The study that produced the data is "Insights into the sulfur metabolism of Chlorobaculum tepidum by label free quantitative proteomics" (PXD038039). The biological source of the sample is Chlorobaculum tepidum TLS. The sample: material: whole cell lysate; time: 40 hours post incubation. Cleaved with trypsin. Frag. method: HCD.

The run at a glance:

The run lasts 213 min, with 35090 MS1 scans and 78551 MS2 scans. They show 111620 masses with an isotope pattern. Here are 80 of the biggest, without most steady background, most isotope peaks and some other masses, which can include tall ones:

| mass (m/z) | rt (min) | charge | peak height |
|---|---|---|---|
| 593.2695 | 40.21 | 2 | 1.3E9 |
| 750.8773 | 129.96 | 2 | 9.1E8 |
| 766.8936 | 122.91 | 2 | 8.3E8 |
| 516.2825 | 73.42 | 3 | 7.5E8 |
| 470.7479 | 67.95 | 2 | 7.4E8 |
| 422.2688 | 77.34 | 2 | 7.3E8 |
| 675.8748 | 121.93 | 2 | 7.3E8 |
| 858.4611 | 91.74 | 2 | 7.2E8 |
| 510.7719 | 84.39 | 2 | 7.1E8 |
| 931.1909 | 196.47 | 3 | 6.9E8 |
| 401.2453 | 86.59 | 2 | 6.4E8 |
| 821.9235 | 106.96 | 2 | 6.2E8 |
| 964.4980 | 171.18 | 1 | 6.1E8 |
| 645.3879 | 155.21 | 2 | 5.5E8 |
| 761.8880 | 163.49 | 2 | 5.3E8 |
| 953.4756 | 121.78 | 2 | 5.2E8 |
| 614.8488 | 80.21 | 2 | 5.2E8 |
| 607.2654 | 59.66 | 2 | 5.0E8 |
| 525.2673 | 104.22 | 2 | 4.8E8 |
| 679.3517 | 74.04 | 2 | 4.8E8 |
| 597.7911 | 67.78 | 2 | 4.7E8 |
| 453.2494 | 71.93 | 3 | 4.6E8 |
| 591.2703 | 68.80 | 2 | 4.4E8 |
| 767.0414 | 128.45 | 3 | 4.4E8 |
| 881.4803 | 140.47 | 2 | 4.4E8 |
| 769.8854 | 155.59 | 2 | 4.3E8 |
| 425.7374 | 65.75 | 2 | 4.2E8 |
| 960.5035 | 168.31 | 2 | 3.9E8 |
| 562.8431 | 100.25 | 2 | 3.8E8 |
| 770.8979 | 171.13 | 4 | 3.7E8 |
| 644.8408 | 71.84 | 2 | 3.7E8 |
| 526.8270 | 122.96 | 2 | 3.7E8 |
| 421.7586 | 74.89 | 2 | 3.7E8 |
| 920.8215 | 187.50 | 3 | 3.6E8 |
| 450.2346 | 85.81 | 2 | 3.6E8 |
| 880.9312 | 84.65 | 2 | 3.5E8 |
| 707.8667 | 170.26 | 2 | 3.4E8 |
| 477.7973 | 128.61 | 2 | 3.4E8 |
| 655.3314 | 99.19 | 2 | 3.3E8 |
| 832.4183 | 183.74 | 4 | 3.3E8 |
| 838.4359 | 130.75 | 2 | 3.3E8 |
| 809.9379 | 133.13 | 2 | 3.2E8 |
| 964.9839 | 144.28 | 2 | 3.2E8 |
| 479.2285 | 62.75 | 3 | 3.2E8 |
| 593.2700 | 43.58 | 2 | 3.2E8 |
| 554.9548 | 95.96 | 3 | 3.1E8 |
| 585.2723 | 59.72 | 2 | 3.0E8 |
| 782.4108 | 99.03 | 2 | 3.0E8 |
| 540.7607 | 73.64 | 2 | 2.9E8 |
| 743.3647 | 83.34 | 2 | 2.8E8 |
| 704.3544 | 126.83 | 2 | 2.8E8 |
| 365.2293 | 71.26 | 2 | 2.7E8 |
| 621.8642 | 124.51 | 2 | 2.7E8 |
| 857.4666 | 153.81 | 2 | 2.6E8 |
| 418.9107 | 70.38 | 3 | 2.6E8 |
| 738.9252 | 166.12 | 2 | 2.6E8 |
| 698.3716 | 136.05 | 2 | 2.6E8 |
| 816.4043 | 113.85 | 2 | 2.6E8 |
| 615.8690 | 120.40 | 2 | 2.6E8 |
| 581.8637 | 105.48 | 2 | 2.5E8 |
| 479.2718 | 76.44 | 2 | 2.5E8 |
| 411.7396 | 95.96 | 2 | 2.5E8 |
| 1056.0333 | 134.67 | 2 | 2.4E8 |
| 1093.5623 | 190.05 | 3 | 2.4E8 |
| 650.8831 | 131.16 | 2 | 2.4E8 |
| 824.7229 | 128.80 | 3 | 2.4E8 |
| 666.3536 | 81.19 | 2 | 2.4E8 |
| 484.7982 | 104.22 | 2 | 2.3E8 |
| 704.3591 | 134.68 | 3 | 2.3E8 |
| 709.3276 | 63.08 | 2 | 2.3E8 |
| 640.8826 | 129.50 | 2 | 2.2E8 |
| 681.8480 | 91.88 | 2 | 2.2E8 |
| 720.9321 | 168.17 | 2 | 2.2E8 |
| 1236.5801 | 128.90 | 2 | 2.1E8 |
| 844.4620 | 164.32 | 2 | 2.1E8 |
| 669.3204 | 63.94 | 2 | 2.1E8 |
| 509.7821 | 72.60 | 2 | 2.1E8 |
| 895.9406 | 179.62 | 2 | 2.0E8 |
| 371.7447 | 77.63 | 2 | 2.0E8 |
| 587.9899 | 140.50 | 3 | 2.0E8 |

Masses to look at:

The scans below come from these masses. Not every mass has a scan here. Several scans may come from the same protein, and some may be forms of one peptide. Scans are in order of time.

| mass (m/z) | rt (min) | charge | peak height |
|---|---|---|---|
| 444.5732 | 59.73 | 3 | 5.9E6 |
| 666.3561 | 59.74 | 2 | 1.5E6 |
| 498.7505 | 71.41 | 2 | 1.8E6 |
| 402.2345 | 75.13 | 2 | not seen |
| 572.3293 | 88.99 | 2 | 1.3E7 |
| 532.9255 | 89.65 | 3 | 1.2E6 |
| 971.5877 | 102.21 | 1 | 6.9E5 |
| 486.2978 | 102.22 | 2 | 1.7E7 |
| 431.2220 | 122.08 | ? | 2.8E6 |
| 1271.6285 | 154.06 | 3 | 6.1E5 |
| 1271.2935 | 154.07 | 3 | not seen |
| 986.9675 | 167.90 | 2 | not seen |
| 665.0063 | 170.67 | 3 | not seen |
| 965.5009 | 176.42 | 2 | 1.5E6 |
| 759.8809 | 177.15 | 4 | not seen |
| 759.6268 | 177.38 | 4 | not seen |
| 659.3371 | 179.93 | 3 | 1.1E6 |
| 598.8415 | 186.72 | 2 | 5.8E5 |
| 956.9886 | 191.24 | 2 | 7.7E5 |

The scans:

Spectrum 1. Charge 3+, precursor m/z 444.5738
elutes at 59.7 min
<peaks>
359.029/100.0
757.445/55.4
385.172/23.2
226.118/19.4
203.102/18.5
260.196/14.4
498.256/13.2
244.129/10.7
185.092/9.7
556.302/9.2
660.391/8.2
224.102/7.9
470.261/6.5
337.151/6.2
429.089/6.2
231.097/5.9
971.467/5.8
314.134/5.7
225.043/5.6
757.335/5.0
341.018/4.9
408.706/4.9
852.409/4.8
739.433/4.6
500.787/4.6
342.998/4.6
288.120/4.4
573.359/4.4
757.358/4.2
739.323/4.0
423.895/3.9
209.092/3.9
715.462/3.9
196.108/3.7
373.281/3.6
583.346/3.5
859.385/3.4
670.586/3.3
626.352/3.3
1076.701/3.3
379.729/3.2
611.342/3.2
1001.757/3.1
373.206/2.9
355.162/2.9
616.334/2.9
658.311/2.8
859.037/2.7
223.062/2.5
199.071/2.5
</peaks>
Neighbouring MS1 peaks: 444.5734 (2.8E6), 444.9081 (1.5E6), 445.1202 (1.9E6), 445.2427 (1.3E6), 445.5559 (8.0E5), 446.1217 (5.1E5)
Fragment ions:
b2-H2O: 185.092
b2: 203.102
y2: 260.196
int(SEA): 288.120
b3-H2O: 314.134
y3: 373.281
int(PSEA): 385.172
int(PSEAI): 498.256
y9++: 500.787
y10-H2O++: 556.302
y5: 573.359
int(PSEAIL): 611.342
y6: 660.391
y7-H2O: 739.433
y7: 757.445
Top candidate: TTEDKPSEAILK
Posterior probability: 0.99
Competing matches: n/a
Protein: Leucine--tRNA ligase (leuS, Q8KBY2)

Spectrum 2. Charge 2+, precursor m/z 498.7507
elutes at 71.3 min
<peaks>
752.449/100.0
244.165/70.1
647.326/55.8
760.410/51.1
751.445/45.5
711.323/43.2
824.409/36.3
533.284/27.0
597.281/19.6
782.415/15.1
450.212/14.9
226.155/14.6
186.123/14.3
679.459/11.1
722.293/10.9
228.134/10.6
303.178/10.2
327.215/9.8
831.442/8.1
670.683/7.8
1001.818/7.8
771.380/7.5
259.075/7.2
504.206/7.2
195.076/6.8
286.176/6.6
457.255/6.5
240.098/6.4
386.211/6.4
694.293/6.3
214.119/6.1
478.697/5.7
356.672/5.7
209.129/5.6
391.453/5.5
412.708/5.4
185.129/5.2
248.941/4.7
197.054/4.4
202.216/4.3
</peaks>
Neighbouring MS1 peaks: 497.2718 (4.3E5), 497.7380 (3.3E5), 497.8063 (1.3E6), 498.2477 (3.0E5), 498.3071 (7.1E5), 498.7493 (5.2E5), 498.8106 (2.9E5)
Fragment ions:
b3: 286.176
y2: 303.178
y6++: 412.708
y3: 450.212
y4-CH4SO: 533.284
y4: 597.281
y5-CH4SO: 647.326
y5-NH3: 694.293
y5: 711.323
y6-CH4SO: 760.410
y6: 824.409
y7-CH4SO: 831.442
Top candidate: TALNFM(+15.99)QR
Posterior probability: 0.99
Competing matches: n/a
Protein: Probable nicotinate-nucleotide pyrophosphorylase [carboxylating] (nadC, Q8KB55)

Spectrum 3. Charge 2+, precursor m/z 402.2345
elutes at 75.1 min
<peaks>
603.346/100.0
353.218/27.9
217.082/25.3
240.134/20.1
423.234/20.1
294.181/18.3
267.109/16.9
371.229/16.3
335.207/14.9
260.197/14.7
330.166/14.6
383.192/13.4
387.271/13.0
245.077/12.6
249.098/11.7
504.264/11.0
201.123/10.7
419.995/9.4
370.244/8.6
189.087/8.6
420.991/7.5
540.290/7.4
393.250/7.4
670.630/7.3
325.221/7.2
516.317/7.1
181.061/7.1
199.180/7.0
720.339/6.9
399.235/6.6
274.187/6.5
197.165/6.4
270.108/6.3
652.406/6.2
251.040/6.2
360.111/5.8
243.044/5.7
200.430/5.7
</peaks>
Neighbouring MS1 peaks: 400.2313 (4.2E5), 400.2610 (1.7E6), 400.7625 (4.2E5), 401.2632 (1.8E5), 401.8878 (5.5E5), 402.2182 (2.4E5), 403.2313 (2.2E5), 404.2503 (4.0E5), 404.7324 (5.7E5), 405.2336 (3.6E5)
Fragment ions:
b2: 201.123
y2: 274.187
int(ISE): 330.166
y3-NH3: 370.244
y3: 387.271
y4: 516.317
y5: 603.346
Top candidate: SISELVR
Posterior probability: 0.95
Competing matches: n/a
Protein: Probable nicotinate-nucleotide pyrophosphorylase [carboxylating] (nadC, Q8KB55)

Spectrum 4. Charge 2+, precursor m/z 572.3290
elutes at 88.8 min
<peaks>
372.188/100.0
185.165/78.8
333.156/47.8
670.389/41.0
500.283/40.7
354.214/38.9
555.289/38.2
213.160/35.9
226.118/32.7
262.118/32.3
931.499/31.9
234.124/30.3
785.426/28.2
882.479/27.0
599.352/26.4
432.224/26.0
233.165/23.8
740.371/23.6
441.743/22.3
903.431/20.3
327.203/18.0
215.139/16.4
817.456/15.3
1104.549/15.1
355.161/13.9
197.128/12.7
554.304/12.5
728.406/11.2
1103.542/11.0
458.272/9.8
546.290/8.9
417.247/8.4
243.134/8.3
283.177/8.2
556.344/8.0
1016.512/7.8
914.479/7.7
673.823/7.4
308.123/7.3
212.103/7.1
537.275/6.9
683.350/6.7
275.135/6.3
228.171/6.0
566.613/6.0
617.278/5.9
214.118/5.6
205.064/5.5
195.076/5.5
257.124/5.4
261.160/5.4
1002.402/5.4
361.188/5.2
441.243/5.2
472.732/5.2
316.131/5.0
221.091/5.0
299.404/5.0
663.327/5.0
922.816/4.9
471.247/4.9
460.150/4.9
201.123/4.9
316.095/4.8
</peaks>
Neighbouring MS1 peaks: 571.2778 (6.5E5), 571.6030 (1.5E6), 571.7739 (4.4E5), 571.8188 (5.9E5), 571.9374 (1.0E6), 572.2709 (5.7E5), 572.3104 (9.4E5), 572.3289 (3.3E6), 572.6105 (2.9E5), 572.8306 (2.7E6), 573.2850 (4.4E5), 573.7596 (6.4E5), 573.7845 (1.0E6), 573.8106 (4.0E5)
Fragment ions:
a2: 185.165
b2: 213.160
y2-H2O: 257.124
y2: 275.135
b3: 327.203
int(NFA): 333.156
int(KPQ): 354.214
y3-NH3: 355.161
int(VNF): 361.188
y3: 372.188
int(VNFA): 432.224
y4: 500.283
y5: 599.352
y6: 670.389
y7: 817.456
y8-NH3: 914.479
y8: 931.499
Top candidate: LVNFAVKPQQ
Posterior probability: 0.99
Competing matches: n/a
Protein: Leucine--tRNA ligase (leuS, Q8KBY2)
Likely co-fragmented peptide: LEM(+15.99)GYSLYGHEIER, 3+, precursor 571.60. Ions: b2 243.134, y3 417.247, y4 546.290, y5 683.350, y6 740.371, y7 903.431, y8 1016.512, y9 1103.542

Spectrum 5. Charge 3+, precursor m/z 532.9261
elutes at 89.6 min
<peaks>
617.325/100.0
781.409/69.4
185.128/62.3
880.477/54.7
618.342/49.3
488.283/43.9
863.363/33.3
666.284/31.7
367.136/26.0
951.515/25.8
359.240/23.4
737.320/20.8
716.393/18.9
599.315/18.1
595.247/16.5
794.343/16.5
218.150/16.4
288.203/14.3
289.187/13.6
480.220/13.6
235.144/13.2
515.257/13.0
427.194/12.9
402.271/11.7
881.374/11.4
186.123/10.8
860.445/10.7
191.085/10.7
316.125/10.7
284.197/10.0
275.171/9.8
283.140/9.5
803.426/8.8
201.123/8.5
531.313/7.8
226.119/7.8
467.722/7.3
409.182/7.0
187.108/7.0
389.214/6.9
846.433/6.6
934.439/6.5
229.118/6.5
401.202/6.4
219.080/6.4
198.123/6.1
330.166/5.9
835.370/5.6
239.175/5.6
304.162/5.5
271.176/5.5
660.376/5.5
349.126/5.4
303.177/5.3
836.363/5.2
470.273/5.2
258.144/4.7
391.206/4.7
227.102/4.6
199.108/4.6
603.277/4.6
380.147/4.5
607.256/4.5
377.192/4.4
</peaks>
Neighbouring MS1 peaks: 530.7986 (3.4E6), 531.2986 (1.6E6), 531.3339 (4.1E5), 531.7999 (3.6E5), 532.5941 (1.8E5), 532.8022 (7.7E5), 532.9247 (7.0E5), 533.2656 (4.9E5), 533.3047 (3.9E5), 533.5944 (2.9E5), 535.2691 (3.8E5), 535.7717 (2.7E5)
Fragment ions:
int(SV): 187.108
int(ID-CO): 201.123
int(ID): 229.118
y2-NH3: 271.176
y2: 288.203
b3-H2O: 349.126
y3: 359.240
b3: 367.136
y4-H2O: 470.273
b4: 480.220
y4: 488.283
b5: 595.247
y5-H2O: 599.315
y5: 617.325
b6: 666.284
y6: 716.393
b7: 737.320
b8: 794.343
y7: 803.426
y8: 860.445
b9-H2O: 863.363
b9: 881.374
Top candidate: DNHIDAAGSVEEAIR
Posterior probability: 0.99
Competing matches: n/a
Protein: Probable nicotinate-nucleotide pyrophosphorylase [carboxylating] (nadC, Q8KB55)
Likely co-fragmented peptide: LAVYSEIAAK, 2+, precursor 532.80. Ions: b2 185.128, y2 218.150, b3 284.197, y3 289.187, y4 402.271, y5 531.313, y6 618.342, y7 781.409, y8 880.477, y9 951.515

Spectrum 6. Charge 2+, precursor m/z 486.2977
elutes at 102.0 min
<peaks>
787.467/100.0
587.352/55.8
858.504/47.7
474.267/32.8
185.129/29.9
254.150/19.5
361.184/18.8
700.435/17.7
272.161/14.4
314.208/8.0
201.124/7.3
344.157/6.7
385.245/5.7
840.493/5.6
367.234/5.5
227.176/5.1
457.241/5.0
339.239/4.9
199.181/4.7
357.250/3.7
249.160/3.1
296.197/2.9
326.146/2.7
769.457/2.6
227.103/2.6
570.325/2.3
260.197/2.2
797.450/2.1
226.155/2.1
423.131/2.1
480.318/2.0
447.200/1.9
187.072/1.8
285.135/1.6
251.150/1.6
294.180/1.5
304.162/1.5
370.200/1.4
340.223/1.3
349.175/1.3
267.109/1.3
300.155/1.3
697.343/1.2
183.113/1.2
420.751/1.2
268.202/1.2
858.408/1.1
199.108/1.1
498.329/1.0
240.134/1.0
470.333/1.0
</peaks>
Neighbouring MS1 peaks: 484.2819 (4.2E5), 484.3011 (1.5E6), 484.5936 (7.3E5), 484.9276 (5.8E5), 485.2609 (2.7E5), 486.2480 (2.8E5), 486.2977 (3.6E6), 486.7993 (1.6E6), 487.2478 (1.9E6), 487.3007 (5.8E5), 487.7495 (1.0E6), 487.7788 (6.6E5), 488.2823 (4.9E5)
Fragment ions:
int(SI-H2O): 183.113
b2: 185.129
int(GE): 187.072
int(IL-CO): 199.181
int(SI): 201.124
int(IL): 227.176
b3-H2O: 254.150
b3: 272.161
y5++: 294.180
int(SIL-H2O): 296.197
int(IGE): 300.155
y2: 304.162
int(SIL): 314.208
y3-NH3: 344.157
a4: 357.250
y3: 361.184
b4-H2O: 367.234
b4: 385.245
y8-H2O++: 420.751
y4-NH3: 457.241
a5: 470.333
y4: 474.267
b5-H2O: 480.318
b5: 498.329
y5-NH3: 570.325
y5: 587.352
y6: 700.435
y7-H2O: 769.457
y7: 787.467
y8-H2O: 840.493
y8: 858.504
Top candidate: IASILIGER
Posterior probability: 0.99
Competing matches: n/a
Protein: Probable nicotinate-nucleotide pyrophosphorylase [carboxylating] (nadC, Q8KB55)

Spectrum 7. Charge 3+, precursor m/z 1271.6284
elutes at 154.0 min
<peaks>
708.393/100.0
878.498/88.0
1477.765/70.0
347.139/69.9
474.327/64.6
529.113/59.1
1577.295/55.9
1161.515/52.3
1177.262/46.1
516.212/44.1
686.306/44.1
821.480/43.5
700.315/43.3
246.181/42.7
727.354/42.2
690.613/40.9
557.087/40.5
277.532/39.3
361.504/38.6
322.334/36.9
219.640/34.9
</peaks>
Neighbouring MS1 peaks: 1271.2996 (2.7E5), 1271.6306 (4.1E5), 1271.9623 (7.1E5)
Fragment ions:
y2: 246.181
b3: 347.139
y6: 708.393
y7: 821.480
y8: 878.498
Top candidate: AM(+15.99)QLALEEDRFQGDITTEATVDQNQLGLGYIEVK picked at isotope +1
Posterior probability: 0.45
Competing matches: AM(+15.99)QLALEEDRFQGDITTEATVDQN(+0.98)QLGLGYIEVK - 0.10
Deamidation and a 13C precursor both add about 1 Da.
Protein: Probable nicotinate-nucleotide pyrophosphorylase [carboxylating] (nadC, Q8KB55), if the peptide is right

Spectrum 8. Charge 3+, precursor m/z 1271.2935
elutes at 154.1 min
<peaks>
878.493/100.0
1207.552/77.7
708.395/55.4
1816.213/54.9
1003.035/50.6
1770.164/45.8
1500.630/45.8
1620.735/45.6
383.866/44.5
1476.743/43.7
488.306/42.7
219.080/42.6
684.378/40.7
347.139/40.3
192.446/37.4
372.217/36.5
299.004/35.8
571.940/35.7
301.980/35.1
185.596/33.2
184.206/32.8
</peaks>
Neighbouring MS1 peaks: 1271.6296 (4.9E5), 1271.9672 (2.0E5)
Fragment ions:
b2: 219.080
b3: 347.139
y4: 488.306
y6: 708.395
y8: 878.493
y13: 1476.743
b14: 1620.735
Top candidate: AM(+15.99)QLALEEDRFQGDITTEATVDQNQLGLGYIEVK
Posterior probability: 0.60
Competing matches: n/a
Protein: Probable nicotinate-nucleotide pyrophosphorylase [carboxylating] (nadC, Q8KB55), if the peptide is right

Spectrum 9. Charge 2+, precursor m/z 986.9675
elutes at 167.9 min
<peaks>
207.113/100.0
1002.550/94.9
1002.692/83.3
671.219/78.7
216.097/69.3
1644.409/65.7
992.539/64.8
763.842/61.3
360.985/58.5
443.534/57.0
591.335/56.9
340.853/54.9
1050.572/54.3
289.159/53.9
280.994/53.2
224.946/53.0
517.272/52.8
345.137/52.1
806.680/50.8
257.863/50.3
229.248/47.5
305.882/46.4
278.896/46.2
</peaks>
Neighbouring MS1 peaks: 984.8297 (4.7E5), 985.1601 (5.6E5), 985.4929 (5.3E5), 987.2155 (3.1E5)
Fragment ions: nothing assigned
Top candidate: no peptide assigned

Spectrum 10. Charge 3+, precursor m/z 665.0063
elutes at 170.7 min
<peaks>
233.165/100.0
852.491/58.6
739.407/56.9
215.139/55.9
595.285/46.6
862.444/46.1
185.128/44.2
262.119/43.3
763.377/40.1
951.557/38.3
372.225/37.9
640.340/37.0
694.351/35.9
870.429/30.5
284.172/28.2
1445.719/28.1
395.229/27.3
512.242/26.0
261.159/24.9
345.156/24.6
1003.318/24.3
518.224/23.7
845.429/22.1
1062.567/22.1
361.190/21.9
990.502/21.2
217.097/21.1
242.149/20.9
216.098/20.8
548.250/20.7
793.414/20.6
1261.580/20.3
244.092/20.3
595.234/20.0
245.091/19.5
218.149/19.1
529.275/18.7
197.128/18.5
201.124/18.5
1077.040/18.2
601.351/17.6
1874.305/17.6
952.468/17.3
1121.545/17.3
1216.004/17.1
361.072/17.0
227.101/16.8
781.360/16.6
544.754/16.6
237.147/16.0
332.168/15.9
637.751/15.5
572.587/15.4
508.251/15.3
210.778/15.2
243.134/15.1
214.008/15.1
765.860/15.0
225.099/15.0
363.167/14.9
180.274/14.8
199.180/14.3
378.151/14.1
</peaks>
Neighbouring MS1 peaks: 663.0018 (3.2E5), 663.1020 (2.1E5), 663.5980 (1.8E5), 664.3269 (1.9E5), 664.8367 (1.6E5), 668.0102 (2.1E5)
Fragment ions:
b2-NH3: 245.091
b2: 262.119
y2: 284.172
b3-H2O: 345.156
b3: 363.167
int(M(+15.99)MV): 378.151
b5-H2O: 529.275
y5: 640.340
y6: 739.407
b7: 763.377
y7: 852.491
y8: 951.557
y12: 1445.719
Top candidate: FNTAISEM(+15.99)MVLVNELHK picked at isotope +1
Posterior probability: 0.55
Competing matches: FNTAISEMM(+15.99)VLVNELHK picked at isotope +1 - 0.40
Too few site-determining ions to place the modification firmly.
Protein: Leucine--tRNA ligase (leuS, Q8KBY2)

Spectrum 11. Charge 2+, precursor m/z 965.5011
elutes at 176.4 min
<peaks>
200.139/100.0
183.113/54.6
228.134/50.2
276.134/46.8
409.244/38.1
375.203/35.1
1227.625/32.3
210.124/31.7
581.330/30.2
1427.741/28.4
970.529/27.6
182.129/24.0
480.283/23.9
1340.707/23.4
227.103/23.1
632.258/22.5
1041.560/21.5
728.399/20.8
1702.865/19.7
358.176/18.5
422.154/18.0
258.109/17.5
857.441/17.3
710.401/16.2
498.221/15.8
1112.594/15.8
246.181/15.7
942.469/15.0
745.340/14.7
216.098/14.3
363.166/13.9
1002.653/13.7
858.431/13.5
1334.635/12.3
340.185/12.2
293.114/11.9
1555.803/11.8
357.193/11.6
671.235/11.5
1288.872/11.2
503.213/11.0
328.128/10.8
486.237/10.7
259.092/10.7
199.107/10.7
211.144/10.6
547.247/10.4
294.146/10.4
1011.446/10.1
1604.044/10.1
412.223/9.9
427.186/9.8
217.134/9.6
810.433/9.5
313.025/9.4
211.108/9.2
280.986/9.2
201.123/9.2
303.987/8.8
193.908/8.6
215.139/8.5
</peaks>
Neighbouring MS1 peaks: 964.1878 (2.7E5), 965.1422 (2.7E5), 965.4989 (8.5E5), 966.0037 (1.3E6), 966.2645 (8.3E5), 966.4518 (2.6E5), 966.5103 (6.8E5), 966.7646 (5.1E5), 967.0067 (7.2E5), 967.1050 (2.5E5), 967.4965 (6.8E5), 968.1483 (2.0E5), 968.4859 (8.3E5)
Fragment ions:
int(SL-H2O): 183.113
a2: 200.139
int(SL): 201.123
b2-H2O: 210.124
b2-NH3: 211.108
int(QS): 216.098
b2: 228.134
y2: 246.181
int(DAA): 258.109
int(FQ): 276.134
b3-H2O: 357.193
b3-NH3: 358.176
int(FQS): 363.166
b3: 375.203
y3: 409.244
y4: 480.283
b4-NH3: 486.237
y5: 581.330
y6: 728.399
y7: 857.441
b9-H2O: 942.469
y8: 970.529
y9: 1041.560
y10: 1112.594
y11: 1227.625
y12: 1340.707
y13: 1427.741
y14: 1555.803
y15: 1702.865
Top candidate: QVFQSLDAALEFTAYVK
Posterior probability: 0.99
Competing matches: n/a
Protein: Probable nicotinate-nucleotide pyrophosphorylase [carboxylating] (nadC, Q8KB55)

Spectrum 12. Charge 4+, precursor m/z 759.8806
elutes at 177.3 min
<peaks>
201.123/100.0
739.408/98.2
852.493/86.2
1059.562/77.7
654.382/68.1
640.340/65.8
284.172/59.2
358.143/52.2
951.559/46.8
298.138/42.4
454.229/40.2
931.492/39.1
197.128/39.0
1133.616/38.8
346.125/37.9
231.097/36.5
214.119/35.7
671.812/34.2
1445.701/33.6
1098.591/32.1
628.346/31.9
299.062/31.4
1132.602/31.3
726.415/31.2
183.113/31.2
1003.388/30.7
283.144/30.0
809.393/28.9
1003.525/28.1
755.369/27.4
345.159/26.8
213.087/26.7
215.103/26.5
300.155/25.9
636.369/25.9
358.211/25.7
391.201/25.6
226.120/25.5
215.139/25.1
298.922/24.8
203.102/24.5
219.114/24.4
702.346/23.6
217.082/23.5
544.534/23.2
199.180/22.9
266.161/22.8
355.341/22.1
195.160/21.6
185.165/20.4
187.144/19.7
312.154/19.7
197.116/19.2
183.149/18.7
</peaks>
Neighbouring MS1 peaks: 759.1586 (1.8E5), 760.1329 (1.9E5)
Fragment ions:
b2-H2O: 183.113
b2: 201.123
y5+++: 214.119
y2-H2O: 266.161
y2: 284.172
b3-H2O: 312.154
int(TED): 346.125
y5: 640.340
y6: 739.408
p-NH3++++: 755.369
y7: 852.493
y8: 951.559
y9: 1098.591
y12: 1445.701
Top candidate: VTEDTEQLKFNTAISEMM(+15.99)VLVNELHK picked at isotope +1
Posterior probability: 0.55
Competing matches: VTEDTEQLKFNTAISEM(+15.99)MVLVNELHK picked at isotope +1 - 0.15; VTEDTEQLKFN(+0.98)TAISEMM(+15.99)VLVNELHK - 0.10
Protein: Leucine--tRNA ligase (leuS, Q8KBY2)

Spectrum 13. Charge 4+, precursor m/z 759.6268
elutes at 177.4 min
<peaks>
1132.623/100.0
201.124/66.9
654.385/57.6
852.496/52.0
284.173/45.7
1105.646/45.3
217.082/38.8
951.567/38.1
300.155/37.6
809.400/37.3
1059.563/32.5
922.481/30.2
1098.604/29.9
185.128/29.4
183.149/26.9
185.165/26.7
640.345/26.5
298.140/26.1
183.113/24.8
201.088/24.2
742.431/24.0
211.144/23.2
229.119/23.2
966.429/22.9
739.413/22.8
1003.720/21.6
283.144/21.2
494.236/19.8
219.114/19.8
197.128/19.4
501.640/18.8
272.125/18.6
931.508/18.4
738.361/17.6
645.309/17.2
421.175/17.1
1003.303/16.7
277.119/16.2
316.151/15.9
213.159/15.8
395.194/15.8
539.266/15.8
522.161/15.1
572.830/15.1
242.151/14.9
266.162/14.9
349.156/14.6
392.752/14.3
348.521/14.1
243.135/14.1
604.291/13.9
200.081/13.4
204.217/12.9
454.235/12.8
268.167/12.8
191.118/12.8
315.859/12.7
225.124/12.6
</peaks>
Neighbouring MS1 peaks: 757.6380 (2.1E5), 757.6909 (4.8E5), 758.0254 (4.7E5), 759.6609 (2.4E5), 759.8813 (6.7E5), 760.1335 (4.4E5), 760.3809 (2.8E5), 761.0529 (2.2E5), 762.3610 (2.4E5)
Fragment ions:
b2-H2O: 183.113
b2: 201.124
y2-H2O: 266.162
y2: 284.173
int(NELH): 494.236
y5: 640.345
y6: 739.413
y7: 852.496
y8: 951.567
y9: 1098.604
Top candidate: VTEDTEQLKFNTAISEMM(+15.99)VLVNELHK
Posterior probability: 0.75
Competing matches: VTEDTEQLKFNTAISEM(+15.99)MVLVNELHK - 0.15
Too few site-determining ions to place the modification firmly.
Protein: Leucine--tRNA ligase (leuS, Q8KBY2)

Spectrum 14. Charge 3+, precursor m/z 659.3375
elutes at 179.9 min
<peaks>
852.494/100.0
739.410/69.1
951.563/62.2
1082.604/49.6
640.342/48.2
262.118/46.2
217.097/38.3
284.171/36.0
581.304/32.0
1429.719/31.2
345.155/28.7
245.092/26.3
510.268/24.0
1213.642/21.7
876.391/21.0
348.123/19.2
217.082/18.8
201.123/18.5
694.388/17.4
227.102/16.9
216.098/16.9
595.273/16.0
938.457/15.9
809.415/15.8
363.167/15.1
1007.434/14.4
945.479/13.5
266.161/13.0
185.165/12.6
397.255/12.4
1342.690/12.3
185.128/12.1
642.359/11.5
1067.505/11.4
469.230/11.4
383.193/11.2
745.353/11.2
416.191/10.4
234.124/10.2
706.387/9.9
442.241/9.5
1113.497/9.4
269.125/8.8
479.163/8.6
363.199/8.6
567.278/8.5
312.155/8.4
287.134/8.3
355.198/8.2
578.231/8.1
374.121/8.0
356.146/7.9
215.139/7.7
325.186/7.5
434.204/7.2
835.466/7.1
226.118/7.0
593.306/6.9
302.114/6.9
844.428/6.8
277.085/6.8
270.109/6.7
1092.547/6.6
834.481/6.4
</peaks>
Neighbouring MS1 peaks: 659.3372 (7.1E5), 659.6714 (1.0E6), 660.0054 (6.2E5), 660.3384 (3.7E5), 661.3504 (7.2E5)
Fragment ions:
int(AI): 185.128
int(IS): 201.123
int(NT): 216.098
int(SE): 217.082
a2: 234.124
b2-NH3: 245.092
b2: 262.118
y2-H2O: 266.161
int(NTA-H2O): 269.125
y2: 284.171
int(NTA): 287.134
b3-H2O: 345.155
int(SEM): 348.123
b3: 363.167
y3: 397.255
b4-H2O: 416.191
b4: 434.204
int(SEMM): 479.163
y5: 640.342
y6: 739.410
b7-H2O: 745.353
y7-H2O: 834.481
y7-NH3: 835.466
y7: 852.494
b8-H2O: 876.391
y8: 951.563
b9-H2O: 1007.434
y9: 1082.604
y10: 1213.642
y11: 1342.690
y12: 1429.719
Top candidate: FNTAISEMMVLVNELHK
Posterior probability: 0.99
Competing matches: n/a
Protein: Leucine--tRNA ligase (leuS, Q8KBY2)

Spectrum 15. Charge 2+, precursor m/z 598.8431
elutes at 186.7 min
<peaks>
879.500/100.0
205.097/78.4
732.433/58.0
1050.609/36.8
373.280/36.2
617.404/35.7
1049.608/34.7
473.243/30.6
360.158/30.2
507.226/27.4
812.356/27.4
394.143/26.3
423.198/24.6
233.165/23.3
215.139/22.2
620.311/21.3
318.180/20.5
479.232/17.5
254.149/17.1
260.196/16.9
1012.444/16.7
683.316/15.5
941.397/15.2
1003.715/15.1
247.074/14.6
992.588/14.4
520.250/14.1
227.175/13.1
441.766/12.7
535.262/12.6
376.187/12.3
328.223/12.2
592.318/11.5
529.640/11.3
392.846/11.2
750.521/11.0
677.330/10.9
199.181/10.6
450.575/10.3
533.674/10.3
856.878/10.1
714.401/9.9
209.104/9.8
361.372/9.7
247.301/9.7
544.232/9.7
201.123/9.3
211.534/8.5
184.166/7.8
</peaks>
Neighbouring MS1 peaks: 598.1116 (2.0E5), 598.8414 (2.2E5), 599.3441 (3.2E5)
Fragment ions:
b2: 205.097
y2: 260.196
b3: 318.180
int(DMI): 360.158
y3: 373.280
int(LFD): 376.187
int(FDM): 394.143
int(DMIL): 473.243
int(LFDM): 507.226
y5: 617.404
y6: 732.433
y7: 879.500
y8: 992.588
y9: 1049.608
y9 M+1: 1050.609
Top candidate: FGLFDMILIK
Posterior probability: 0.99
Competing matches: n/a
Protein: Probable nicotinate-nucleotide pyrophosphorylase [carboxylating] (nadC, Q8KB55)

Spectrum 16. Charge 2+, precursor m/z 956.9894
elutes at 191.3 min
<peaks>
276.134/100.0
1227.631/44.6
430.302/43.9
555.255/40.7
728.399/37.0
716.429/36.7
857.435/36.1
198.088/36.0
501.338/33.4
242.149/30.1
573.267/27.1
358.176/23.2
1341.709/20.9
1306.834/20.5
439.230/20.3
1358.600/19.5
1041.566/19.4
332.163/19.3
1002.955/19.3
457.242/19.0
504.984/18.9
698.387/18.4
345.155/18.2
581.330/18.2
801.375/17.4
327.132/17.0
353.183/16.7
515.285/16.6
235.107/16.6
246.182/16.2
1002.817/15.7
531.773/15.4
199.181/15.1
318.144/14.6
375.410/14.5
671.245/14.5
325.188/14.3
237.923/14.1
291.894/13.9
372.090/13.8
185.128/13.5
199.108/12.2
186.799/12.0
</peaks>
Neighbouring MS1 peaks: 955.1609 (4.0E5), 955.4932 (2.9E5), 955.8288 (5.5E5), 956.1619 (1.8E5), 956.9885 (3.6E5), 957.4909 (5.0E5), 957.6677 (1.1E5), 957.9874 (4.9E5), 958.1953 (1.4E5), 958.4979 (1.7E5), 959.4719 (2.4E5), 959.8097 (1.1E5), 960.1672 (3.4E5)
Relative to scan 11, this peptide measures about 17.02 Da lighter. The peaks in common include that scan's y2, y5, y6, y7, y9 and y11. Shifted by that mass: that scan's b3 to 358.176.
Fragment ions:
y2: 246.182
b3: 358.176
b5-H2O: 555.255
b5: 573.267
y5: 581.330
y6: 728.399
b7: 801.375
y7: 857.435
y9: 1041.566
y11: 1227.631
Top candidate: (-17.03)-QVFQSLDAALEFTAYVK
Posterior probability: 0.99
Competing matches: n/a
Protein: Probable nicotinate-nucleotide pyrophosphorylase [carboxylating] (nadC, Q8KB55)

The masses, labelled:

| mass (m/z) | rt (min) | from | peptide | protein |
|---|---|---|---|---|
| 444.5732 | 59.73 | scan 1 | TTEDKPSEAILK | leuS |
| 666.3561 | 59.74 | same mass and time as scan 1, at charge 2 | TTEDKPSEAILK | leuS |
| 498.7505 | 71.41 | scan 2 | TALNFM(+15.99)QR | nadC |
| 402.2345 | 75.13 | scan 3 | SISELVR | nadC |
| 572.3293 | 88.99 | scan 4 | LVNFAVKPQQ | leuS |
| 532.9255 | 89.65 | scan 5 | DNHIDAAGSVEEAIR | nadC |
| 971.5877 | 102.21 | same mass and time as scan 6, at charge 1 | IASILIGER | nadC |
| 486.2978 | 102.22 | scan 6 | IASILIGER | nadC |
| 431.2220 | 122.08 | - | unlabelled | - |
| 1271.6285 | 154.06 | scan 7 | AM(+15.99)QLALEEDRFQGDITTEATVDQNQLGLGYIEVK picked at isotope +1 (only a guess) | nadC, if the peptide is right |
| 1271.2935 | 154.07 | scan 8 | AM(+15.99)QLALEEDRFQGDITTEATVDQNQLGLGYIEVK (uncertain) | nadC, if the peptide is right |
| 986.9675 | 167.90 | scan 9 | unlabelled | - |
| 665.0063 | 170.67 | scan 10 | FNTAISEM(+15.99)MVLVNELHK picked at isotope +1 (site uncertain) | leuS |
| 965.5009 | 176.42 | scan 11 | QVFQSLDAALEFTAYVK | nadC |
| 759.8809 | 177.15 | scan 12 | VTEDTEQLKFNTAISEMM(+15.99)VLVNELHK picked at isotope +1 (modification uncertain) | leuS |
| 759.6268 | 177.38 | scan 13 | VTEDTEQLKFNTAISEMM(+15.99)VLVNELHK (site uncertain) | leuS |
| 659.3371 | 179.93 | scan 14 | FNTAISEMMVLVNELHK | leuS |
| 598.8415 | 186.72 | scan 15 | FGLFDMILIK | nadC |
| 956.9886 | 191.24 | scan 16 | (-17.03)-QVFQSLDAALEFTAYVK | nadC |

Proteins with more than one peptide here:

- Scans 1, 4, 10, 12, 13 and 14: 4 peptides of Leucine--tRNA ligase (leuS, Q8KBY2). These scans cover residues 644-655, 664-689 and 798-807 of its 807 residues.
- Scans 2, 3, 5, 6, 11, 15 and 16: 6 peptides of Probable nicotinate-nucleotide pyrophosphorylase [carboxylating] (nadC, Q8KB55). These scans cover residues 70-86, 104-120, 170-194 and 215-221 of its 300 residues. Scans 7 and 8 may belong here too.